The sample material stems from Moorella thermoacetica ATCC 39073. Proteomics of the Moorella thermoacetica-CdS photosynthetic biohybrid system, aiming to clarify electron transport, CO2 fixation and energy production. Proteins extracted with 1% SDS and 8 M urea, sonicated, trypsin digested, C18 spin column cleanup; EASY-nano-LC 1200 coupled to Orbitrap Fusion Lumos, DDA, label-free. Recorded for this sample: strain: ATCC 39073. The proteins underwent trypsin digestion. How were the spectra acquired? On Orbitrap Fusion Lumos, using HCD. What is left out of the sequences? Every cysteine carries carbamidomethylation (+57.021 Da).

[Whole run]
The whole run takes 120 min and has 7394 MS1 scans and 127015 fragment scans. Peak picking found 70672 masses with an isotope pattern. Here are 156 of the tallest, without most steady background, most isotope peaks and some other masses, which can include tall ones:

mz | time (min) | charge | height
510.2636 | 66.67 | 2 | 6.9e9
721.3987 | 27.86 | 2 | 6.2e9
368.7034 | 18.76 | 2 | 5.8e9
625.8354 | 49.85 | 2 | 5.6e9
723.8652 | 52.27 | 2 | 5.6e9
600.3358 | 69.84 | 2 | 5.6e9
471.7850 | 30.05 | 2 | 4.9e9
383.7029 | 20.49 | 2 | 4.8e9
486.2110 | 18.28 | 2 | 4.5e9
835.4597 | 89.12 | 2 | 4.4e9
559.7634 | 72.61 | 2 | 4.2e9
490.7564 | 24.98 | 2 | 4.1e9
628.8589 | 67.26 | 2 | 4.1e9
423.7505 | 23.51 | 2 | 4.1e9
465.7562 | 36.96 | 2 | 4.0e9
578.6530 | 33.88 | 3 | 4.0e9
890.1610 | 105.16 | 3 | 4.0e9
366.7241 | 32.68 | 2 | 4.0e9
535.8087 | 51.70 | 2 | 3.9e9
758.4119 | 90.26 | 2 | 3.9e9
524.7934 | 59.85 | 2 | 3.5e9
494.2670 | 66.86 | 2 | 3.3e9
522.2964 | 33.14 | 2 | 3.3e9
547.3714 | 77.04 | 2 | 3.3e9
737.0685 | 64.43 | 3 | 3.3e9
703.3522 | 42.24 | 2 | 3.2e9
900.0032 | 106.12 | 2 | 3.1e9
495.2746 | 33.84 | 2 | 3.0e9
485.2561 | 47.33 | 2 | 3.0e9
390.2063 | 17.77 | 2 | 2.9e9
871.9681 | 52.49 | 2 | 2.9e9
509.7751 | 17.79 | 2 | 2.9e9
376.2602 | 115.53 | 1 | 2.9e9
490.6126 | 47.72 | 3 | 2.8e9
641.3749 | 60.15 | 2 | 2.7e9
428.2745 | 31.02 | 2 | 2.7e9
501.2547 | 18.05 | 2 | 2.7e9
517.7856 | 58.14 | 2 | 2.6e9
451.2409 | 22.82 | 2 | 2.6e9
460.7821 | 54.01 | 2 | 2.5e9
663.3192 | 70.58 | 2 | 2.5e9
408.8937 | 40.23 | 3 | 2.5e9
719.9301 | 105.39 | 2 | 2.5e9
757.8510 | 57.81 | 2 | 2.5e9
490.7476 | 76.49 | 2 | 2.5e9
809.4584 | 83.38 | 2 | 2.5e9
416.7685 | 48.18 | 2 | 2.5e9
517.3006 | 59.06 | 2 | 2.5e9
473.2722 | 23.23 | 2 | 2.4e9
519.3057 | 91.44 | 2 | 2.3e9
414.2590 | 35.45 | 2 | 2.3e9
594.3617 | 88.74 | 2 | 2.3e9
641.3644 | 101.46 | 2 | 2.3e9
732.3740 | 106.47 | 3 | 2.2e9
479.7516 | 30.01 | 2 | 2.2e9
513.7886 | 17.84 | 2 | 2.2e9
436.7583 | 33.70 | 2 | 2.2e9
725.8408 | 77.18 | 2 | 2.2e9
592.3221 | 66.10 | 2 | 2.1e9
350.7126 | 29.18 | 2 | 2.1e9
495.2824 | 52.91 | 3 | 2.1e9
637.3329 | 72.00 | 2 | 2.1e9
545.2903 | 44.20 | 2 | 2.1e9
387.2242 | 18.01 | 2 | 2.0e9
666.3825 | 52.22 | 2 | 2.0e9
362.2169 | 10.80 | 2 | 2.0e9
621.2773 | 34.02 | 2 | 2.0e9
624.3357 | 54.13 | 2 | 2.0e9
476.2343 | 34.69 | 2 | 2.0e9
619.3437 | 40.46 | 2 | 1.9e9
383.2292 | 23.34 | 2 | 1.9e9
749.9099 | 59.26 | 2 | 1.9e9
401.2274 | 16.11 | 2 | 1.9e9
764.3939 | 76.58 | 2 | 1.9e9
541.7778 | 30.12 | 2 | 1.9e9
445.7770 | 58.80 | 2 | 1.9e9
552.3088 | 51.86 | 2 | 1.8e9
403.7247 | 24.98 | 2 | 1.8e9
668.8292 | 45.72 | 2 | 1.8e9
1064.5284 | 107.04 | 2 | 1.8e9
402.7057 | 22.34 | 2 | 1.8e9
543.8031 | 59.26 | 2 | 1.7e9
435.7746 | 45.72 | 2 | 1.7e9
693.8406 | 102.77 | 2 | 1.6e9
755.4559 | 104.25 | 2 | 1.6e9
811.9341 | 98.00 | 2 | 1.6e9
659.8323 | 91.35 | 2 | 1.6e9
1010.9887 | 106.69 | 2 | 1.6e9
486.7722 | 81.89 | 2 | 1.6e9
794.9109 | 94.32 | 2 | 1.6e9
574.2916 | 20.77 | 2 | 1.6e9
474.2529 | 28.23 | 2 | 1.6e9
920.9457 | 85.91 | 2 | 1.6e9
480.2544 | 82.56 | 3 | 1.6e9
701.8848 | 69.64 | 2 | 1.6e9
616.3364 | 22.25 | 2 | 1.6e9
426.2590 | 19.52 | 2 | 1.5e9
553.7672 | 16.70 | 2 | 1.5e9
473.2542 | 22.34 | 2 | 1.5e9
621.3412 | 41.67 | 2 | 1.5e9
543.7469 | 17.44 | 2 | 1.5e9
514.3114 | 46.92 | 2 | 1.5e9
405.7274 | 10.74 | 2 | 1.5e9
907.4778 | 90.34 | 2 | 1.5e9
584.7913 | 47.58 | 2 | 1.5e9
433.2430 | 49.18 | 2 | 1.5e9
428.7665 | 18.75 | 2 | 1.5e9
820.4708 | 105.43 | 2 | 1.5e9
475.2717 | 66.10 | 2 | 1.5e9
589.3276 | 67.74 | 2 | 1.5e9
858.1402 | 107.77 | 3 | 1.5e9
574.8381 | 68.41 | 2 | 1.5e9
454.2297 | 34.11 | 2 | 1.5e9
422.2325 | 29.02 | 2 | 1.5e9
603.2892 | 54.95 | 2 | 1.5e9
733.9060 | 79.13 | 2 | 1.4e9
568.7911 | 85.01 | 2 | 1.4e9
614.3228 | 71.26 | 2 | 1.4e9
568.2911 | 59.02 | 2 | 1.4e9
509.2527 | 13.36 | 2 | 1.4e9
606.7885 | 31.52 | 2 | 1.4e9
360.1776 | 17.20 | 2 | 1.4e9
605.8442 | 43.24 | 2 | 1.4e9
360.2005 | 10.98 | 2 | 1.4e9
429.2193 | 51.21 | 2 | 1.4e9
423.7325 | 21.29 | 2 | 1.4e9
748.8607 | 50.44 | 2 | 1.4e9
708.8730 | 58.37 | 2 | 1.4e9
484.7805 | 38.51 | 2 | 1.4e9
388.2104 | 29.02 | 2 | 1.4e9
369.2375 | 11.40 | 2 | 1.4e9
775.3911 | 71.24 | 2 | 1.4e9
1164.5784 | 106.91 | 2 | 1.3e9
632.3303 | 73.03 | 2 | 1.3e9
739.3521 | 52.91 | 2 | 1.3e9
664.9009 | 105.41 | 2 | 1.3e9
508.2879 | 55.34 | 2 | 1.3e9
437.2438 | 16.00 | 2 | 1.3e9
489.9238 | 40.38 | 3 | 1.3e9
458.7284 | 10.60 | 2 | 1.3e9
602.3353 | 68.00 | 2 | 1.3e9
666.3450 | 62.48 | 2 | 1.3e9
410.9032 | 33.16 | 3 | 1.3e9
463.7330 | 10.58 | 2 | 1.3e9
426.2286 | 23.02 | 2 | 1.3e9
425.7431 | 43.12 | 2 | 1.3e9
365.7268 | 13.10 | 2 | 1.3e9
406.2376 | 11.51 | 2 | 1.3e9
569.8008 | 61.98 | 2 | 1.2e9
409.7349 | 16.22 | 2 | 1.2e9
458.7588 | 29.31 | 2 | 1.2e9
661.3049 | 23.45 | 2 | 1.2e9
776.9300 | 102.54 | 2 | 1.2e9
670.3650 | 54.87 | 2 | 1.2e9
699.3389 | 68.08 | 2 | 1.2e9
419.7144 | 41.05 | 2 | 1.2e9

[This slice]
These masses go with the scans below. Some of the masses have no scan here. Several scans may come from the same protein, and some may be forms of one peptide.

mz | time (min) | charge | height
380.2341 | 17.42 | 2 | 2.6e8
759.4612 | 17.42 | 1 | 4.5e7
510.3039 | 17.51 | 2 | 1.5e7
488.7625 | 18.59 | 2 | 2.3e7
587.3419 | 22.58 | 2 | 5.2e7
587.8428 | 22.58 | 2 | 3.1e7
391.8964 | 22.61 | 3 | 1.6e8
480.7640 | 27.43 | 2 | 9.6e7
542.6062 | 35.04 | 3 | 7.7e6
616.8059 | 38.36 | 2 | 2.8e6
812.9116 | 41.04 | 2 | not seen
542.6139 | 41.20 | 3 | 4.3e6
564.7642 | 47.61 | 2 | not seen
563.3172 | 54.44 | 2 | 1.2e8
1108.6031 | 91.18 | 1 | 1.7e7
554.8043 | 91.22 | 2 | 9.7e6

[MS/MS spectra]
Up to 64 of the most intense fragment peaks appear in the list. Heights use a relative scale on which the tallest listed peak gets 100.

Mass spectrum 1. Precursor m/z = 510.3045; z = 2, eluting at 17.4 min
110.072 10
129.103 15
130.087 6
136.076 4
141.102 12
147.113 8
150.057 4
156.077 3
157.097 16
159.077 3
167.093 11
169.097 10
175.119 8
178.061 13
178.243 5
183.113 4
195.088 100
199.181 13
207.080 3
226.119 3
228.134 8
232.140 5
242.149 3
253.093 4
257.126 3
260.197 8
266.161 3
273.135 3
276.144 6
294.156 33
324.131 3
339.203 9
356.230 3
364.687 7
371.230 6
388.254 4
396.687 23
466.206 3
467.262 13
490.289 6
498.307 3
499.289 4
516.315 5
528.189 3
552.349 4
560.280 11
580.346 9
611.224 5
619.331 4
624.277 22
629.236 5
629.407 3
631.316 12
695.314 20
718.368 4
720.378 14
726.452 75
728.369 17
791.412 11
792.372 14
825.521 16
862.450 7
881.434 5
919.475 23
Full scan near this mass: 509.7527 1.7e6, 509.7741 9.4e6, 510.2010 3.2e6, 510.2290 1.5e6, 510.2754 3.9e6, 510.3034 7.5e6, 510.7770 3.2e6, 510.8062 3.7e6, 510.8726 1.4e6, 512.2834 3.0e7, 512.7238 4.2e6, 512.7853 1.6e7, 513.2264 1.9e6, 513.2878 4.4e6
Top hit: GHVPLQQLK
Probability correct: 0.99
Other contenders: none
Labelled peaks: 110.072 immonium H; 129.103 y1-H2O; 130.087 y1-NH3; 147.113 y1; 167.093 a2; 195.088 b2; 242.149 int. LQ; 257.126 int. QQ; 260.197 y2; 266.161 a3; 276.144 b3-H2O; 294.156 b3; 339.203 int. PLQ; 371.230 y3-NH3; 388.254 y3; 467.262 int. PLQQ; 498.307 y4-H2O; 499.289 y4-NH3; 516.315 y4; 580.346 int. PLQQL; 726.452 y6; 825.521 y7

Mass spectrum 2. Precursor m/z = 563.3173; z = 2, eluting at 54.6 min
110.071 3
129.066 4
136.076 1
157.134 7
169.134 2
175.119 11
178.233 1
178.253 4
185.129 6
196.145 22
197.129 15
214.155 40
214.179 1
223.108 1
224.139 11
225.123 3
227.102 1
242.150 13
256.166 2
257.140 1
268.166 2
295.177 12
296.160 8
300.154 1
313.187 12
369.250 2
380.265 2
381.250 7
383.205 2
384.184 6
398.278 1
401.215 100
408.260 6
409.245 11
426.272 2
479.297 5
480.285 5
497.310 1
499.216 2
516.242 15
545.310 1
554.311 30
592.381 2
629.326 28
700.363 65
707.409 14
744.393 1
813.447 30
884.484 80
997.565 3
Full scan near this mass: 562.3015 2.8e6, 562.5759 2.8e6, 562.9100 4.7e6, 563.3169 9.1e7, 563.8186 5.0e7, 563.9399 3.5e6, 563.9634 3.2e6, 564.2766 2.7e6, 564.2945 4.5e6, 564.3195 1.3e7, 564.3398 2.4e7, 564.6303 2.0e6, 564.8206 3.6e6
Top hit: QIALAIDPER
Probability correct: 0.99
Other contenders: none
Labelled peaks: 157.134 int. IA-CO; 175.119 y1; 185.129 int. IA; 214.155 a2; 224.139 b2-H2O; 225.123 b2-NH3; 227.102 int. PE; 242.150 b2; 256.166 int. ALA; 295.177 b3-H2O; 296.160 b3-NH3; 300.154 int. AID; 313.187 b3; 369.250 int. IALA; 383.205 y3-H2O; 384.184 y3-NH3; 398.278 a4; 401.215 y3; 408.260 b4-H2O; 409.245 b4-NH3; 426.272 b4; 479.297 b5-H2O; 480.285 b5-NH3; 497.310 b5; 499.216 y4-NH3; 516.242 y4; 554.311 p-H2O++; 592.381 b6-H2O; 629.326 y5; 700.363 y6; 707.409 b7-H2O; 813.447 y7; 884.484 y8; 997.565 y9

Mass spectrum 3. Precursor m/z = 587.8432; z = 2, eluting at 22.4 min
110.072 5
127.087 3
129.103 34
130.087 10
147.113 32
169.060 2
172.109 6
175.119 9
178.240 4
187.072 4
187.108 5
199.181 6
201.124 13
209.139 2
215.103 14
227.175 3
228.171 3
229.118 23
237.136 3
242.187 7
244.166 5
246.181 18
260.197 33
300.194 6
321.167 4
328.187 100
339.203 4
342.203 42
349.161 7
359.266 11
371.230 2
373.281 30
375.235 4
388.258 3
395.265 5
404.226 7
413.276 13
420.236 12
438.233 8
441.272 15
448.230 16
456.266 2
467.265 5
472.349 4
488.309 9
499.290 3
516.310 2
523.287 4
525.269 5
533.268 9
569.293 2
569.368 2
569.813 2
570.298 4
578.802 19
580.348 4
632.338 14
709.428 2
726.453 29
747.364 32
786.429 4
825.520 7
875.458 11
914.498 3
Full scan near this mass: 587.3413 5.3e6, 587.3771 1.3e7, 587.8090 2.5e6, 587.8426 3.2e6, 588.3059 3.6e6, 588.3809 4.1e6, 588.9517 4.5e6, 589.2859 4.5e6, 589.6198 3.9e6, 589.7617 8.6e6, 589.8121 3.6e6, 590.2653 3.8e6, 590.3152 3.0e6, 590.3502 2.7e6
Top hit: GPGHVPLQQLK via the M+1 peak
Probability correct: 0.99
Other contenders: none
Labelled peaks: 110.072 immonium H; 127.087 a2; 129.103 y1-H2O; 130.087 y1-NH3; 147.113 y1; 242.187 y2-H2O; 260.197 y2; 321.167 a4; 339.203 int. PLQ; 349.161 b4; 371.230 y3-NH3; 388.258 y3; 420.236 a5; 448.230 b5; 467.265 int. PLQQ; 499.290 y4-NH3; 516.310 y4; 580.348 int. PLQQL; 709.428 y6-NH3; 726.453 y6; 786.429 b8; 825.520 y7

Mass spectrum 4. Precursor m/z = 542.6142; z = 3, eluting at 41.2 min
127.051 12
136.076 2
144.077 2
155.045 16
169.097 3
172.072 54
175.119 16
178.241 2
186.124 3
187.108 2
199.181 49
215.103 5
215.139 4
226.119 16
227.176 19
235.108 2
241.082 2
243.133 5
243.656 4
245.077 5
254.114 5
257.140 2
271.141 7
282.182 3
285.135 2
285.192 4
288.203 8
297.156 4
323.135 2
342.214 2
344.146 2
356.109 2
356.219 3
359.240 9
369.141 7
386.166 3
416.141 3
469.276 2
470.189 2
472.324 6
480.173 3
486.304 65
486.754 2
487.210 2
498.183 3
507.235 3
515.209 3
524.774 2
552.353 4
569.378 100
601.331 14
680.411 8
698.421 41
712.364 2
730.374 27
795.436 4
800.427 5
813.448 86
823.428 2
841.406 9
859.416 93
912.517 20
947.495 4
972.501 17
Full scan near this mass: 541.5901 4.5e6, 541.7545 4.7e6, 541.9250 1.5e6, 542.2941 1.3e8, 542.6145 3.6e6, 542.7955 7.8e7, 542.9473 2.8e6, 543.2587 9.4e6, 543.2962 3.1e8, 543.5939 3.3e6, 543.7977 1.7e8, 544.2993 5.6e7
Top hit: unidentified

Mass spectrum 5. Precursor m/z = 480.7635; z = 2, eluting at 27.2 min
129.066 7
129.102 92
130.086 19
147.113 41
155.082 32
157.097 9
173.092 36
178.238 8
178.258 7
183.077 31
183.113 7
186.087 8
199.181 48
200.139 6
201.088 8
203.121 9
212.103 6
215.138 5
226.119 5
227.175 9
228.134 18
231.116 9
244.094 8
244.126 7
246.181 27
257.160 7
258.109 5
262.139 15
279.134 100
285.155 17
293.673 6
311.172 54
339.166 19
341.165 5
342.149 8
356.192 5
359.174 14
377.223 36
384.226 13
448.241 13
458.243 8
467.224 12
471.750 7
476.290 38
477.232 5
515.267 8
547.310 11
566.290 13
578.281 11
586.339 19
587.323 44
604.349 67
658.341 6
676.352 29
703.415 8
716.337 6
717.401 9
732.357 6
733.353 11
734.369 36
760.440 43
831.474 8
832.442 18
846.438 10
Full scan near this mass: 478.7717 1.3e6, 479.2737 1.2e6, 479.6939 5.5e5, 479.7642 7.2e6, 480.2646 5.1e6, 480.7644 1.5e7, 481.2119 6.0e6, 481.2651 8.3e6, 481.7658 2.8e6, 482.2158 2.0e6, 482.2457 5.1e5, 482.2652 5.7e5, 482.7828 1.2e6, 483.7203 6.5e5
Top hit: EAGVQVMVK
Probability correct: 0.99
Other contenders: none
Labelled peaks: 129.102 y1-H2O; 130.086 y1-NH3; 147.113 y1; 173.092 a2; 183.077 b2-H2O; 201.088 b2; 228.134 int. AGV; 246.181 y2; 258.109 b3; 285.155 int. GVQ; 339.166 b4-H2O; 356.192 int. AGVQ; 359.174 int. QVM; 377.223 y3; 384.226 int. GVQV; 458.243 int. VQVM; 467.224 b5-H2O; 476.290 y4; 566.290 b6-H2O; 587.323 y5-NH3; 604.349 y5; 703.415 y6; 760.440 y7; 831.474 y8

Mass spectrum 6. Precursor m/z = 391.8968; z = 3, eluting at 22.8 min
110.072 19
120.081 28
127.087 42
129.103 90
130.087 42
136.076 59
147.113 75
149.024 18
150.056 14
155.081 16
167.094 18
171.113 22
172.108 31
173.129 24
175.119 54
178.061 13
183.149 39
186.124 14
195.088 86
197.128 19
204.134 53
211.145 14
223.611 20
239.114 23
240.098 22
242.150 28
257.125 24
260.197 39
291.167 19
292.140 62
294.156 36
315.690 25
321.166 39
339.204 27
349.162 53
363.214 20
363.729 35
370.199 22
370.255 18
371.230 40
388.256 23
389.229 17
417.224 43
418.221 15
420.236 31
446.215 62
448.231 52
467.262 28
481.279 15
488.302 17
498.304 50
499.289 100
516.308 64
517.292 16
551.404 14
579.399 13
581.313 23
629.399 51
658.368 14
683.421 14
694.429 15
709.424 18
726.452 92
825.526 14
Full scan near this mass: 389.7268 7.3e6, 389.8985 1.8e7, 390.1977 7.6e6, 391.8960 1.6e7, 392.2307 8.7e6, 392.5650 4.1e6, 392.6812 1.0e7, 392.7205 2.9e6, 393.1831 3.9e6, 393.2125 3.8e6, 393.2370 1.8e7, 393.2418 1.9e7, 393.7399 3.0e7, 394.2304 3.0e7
Against scan 1, this peptide measures about 154.07 Da heavier. The peaks in common include that scan's y1, y2, y3, y6 and y7. Shifted by that mass: that scan's b2 to 349.162 (b4 here), b3 to 448.231 (b5 here).
Top hit: GPGHVPLQQLK
Probability correct: 0.99
Other contenders: none
Labelled peaks: 110.072 immonium H; 127.087 a2; 129.103 y1-H2O; 130.087 y1-NH3; 147.113 y1; 155.081 b2; 260.197 y2; 292.140 int. PGH; 294.156 int. GHV; 321.166 a4; 339.204 int. PLQ; 349.162 b4; 363.729 y6++; 371.230 y3-NH3; 388.256 y3; 420.236 a5; 448.231 b5; 467.262 int. PLQQ; 498.304 y4-H2O; 499.289 y4-NH3; 629.399 y5; 658.368 b7; 709.424 y6-NH3; 726.452 y6; 825.526 y7

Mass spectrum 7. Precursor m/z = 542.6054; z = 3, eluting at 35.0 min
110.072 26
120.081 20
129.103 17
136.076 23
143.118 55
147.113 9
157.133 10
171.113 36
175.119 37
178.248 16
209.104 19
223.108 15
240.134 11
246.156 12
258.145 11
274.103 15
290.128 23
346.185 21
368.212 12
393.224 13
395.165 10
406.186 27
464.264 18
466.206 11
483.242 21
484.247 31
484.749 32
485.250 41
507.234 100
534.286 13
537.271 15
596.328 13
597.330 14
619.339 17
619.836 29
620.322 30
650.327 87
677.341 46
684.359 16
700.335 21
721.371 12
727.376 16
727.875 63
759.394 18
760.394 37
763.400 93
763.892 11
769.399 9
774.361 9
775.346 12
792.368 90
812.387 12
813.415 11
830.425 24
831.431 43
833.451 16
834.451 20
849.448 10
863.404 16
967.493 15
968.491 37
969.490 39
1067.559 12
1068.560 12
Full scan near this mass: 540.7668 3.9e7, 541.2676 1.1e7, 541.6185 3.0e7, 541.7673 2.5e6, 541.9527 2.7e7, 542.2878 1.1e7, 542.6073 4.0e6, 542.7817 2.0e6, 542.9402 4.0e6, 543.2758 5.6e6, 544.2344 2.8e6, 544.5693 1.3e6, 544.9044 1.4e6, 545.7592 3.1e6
Top hit: IAAHAADLAN(+0.98)GLTCAR
Probability correct: 0.99
Other contenders: none
Labelled peaks: 110.072 immonium H; 157.133 a2; 175.119 y1; 246.156 y2; 393.224 b4; 395.165 int. HAAD; 406.186 y3; 464.264 b5; 507.234 y4; 620.322 y5; 650.327 b7; 677.341 y6; 774.361 y7-H2O; 775.346 y7-NH3; 792.368 y7; 834.451 b9; 863.404 y8

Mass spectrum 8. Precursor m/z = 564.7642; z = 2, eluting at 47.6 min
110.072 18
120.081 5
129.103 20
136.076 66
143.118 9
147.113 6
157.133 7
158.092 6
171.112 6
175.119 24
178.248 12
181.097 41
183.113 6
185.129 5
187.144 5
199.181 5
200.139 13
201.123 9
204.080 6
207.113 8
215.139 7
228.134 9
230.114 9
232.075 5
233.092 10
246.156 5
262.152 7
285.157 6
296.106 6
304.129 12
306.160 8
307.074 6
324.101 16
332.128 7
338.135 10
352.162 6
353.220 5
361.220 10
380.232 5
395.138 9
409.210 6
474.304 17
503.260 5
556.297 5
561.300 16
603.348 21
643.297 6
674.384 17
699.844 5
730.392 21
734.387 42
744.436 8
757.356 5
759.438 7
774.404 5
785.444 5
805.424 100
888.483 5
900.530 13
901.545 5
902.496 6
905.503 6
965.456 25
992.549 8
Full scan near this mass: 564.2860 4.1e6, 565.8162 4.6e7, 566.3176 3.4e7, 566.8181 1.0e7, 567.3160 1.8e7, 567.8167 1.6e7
Top hit: YCAMEIVSR
Probability correct: 0.99
Other contenders: none
Labelled peaks: 136.076 immonium Y; 158.092 y1-NH3; 175.119 y1; 204.080 int. CA-CO; 232.075 int. CA; 262.152 y2; 296.106 a2; 324.101 b2; 332.128 int. AME; 361.220 y3; 395.138 b3; 474.304 y4; 603.348 y5; 734.387 y6; 805.424 y7; 965.456 y8

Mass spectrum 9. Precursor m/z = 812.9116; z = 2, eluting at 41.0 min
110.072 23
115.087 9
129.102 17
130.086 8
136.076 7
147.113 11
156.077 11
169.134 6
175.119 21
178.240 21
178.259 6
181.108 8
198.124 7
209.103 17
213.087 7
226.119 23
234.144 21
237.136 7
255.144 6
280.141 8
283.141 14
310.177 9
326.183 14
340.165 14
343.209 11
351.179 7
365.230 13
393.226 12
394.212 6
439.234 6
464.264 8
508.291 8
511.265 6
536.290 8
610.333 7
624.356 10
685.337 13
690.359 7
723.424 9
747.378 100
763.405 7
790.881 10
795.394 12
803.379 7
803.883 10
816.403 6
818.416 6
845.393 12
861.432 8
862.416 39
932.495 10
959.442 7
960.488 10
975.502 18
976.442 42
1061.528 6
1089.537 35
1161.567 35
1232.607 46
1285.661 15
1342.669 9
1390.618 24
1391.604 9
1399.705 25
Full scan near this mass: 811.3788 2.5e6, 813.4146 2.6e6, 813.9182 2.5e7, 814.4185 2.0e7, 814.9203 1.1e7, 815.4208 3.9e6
Against scan 7, this peptide measures about 0.99 Da lighter. The peaks in common include that scan's b4, b5 and y1. Moved by the same mass: that scan's y8 to 862.416.
Top hit: IAAHAADLANGLTCAR
Probability correct: 0.90
Other contenders: none
Labelled peaks: 110.072 immonium H; 175.119 y1; 280.141 int. AAH; 351.179 int. AAHA; 365.230 a4; 393.226 b4; 464.264 b5; 610.333 b13++; 685.337 y13++; 747.378 y15-H2O++; 763.405 b8; 845.393 y8-NH3; 862.416 y8; 975.502 y9; 1161.567 y11; 1232.607 y12

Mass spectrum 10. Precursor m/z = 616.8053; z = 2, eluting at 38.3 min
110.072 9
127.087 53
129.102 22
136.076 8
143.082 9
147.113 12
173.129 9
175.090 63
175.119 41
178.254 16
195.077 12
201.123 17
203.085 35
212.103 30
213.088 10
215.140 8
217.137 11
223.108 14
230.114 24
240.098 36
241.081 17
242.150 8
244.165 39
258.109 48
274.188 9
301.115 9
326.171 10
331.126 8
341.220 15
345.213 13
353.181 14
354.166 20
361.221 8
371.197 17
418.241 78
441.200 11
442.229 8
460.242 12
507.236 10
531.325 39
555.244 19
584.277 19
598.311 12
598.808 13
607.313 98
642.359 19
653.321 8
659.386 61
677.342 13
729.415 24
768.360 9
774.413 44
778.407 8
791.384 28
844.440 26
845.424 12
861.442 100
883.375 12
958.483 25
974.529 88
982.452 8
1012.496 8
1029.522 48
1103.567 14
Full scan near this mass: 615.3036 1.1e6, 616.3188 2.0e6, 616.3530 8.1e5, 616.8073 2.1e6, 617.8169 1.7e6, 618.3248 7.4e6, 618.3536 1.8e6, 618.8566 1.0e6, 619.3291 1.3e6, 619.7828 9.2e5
Compared with scan 7, the neutral mass is about 393.20 Da lighter. The peaks in common include scan 7's y1, y4 and y6.
Top hit: AADLANGLTCAR
Probability correct: 0.99
Other contenders: none
Labelled peaks: 143.082 b2; 175.119 y1; 230.114 a3; 240.098 b3-H2O; 258.109 b3; 353.181 b4-H2O; 371.197 b4; 442.229 b5; 507.236 y4; 677.342 y6; 791.384 y7; 958.483 y9-NH3

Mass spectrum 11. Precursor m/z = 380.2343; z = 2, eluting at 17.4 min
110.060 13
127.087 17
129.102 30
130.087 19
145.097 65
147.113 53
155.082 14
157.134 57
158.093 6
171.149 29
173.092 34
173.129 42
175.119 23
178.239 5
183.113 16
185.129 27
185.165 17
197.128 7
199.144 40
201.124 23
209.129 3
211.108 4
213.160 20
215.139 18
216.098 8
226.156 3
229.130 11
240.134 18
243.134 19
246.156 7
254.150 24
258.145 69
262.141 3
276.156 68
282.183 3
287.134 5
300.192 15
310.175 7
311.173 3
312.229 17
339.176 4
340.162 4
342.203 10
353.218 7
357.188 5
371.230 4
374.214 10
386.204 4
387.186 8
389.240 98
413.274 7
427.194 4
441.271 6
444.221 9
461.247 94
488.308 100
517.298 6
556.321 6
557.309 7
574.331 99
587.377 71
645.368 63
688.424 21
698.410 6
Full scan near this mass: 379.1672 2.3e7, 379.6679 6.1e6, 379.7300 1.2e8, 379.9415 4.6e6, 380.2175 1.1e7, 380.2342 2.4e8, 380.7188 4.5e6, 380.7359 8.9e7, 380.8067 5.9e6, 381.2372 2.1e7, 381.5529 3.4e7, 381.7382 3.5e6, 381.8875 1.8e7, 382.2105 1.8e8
Top hit: ATVVLEK
Probability correct: 0.99
Other contenders: none
Labelled peaks: 129.102 y1-H2O; 130.087 y1-NH3; 145.097 a2; 147.113 y1; 155.082 b2-H2O; 171.149 int. VV-CO; 173.092 b2; 173.129 int. TV-CO; 183.113 int. TV-H2O; 185.165 int. VL-CO; 199.144 int. VV; 201.124 int. TV; 213.160 int. VL; 215.139 int. LE-CO; 243.134 int. LE; 254.150 b3-H2O; 258.145 y2-H2O; 276.156 y2; 282.183 int. TVV-H2O; 300.192 int. TVV; 312.229 int. VVL; 342.203 int. VLE; 353.218 b4-H2O; 371.230 b4; 389.240 y3; 413.274 int. TVVL; 441.271 int. VVLE; 488.308 y4; 587.377 y5; 688.424 y6

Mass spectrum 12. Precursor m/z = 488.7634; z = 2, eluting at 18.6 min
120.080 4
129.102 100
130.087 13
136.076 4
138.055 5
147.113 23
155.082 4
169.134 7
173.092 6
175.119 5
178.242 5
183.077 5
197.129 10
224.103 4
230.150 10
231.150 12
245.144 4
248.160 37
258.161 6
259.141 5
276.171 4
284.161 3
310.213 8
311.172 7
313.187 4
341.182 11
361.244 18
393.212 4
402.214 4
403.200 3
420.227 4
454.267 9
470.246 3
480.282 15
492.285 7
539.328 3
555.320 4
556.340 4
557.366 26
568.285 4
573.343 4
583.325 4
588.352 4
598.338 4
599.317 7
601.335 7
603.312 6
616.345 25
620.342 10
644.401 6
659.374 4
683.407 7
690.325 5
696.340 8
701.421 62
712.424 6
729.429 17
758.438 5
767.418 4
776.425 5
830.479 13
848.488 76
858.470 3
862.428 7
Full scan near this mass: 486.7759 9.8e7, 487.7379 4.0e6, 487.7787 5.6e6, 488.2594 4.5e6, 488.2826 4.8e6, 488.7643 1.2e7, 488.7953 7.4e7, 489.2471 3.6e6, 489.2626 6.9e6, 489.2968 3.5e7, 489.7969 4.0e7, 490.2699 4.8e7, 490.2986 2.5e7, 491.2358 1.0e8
Against scan 5, the neutral mass is about 16.00 Da heavier. The peaks in common include scan 5's y1. Moved by the same mass: that scan's y3 to 393.212, y4 to 492.285, y5 to 620.342, y7 to 776.425.
Top hit: EAGVQVM(+15.99)VK
Probability correct: 0.90
Other contenders: none
Labelled peaks: 129.102 y1-H2O; 130.087 y1-NH3; 147.113 y1; 173.092 a2; 183.077 b2-H2O; 393.212 y3; 492.285 y4; 603.312 y5-NH3; 620.342 y5; 776.425 y7
Likely co-fragmented peptide: KFGSPVITK [z=2] - 248.160 y2; 276.171 b2; 361.244 y3; 557.366 y5; 616.345 b6; 644.401 y6; 701.421 y7; 729.429 b7; 830.479 b8; 848.488 y8

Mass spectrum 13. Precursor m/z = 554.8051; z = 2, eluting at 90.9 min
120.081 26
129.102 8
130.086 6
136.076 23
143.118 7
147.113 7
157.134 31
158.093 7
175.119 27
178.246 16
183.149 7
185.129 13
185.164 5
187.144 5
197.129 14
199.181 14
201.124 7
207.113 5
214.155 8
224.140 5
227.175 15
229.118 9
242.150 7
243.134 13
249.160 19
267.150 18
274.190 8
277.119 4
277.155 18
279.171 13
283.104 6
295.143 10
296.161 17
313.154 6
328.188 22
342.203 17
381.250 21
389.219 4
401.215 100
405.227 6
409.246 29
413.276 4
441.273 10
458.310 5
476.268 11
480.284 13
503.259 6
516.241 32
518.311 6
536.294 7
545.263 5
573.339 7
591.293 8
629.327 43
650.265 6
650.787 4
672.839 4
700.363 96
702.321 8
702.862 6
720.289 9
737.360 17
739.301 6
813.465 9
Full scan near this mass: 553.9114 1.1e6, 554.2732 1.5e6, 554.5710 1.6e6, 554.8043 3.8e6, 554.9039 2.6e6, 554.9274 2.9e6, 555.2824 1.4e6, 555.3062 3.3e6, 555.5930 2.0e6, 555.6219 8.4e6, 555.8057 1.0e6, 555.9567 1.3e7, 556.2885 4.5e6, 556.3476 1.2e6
Relative to scan 2, the neutral mass is about 17.02 Da lighter. The peaks in common include that scan's y1, y3, y4, y5 and y6. Moved by the same mass: scan 2's b3 to 296.161, b4 to 409.246, b5 to 480.284.
Top hit: (-17.03)-QIALAIDPER
Probability correct: 0.99
Other contenders: none
Labelled peaks: 157.134 int. IA-CO; 158.093 y1-NH3; 175.119 y1; 185.129 int. IA; 197.129 a2; 201.124 int. ID-CO; 207.113 b2-H2O; 229.118 int. ID; 296.161 b3; 381.250 a4; 401.215 y3; 409.246 b4; 480.284 b5; 516.241 y4; 629.327 y5; 700.363 y6

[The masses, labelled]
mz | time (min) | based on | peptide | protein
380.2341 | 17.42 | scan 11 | ATVVLEK | bzaA
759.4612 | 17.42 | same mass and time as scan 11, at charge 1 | ATVVLEK | bzaA
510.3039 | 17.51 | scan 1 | GHVPLQQLK | bzaA
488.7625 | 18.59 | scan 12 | EAGVQVM(+15.99)VK | bzaA
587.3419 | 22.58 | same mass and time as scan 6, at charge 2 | GPGHVPLQQLK | bzaA
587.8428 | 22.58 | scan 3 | GPGHVPLQQLK via the M+1 peak | bzaA
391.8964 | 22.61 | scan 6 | GPGHVPLQQLK | bzaA
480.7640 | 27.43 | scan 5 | EAGVQVMVK | bzaA
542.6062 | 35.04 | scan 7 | IAAHAADLAN(+0.98)GLTCAR | bzaA
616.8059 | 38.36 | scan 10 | AADLANGLTCAR | bzaA
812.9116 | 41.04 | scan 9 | IAAHAADLANGLTCAR | bzaA
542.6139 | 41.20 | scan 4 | unknown | -
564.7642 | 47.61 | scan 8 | YCAMEIVSR | bzaA
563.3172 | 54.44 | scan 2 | QIALAIDPER | bzaA
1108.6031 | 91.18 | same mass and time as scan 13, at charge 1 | (-17.03)-QIALAIDPER | bzaA
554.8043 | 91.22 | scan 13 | (-17.03)-QIALAIDPER | bzaA

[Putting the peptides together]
- Scans 1, 2, 3, 5, 6, 7, 8, 9, 10, 11, 12 and 13: 8 peptides of 5-hydroxybenzimidazole synthase BzaA (bzaA, Q2RHR4). These scans cover residues 257-283, 351-366, 384-393 and 415-423 of its 432 residues.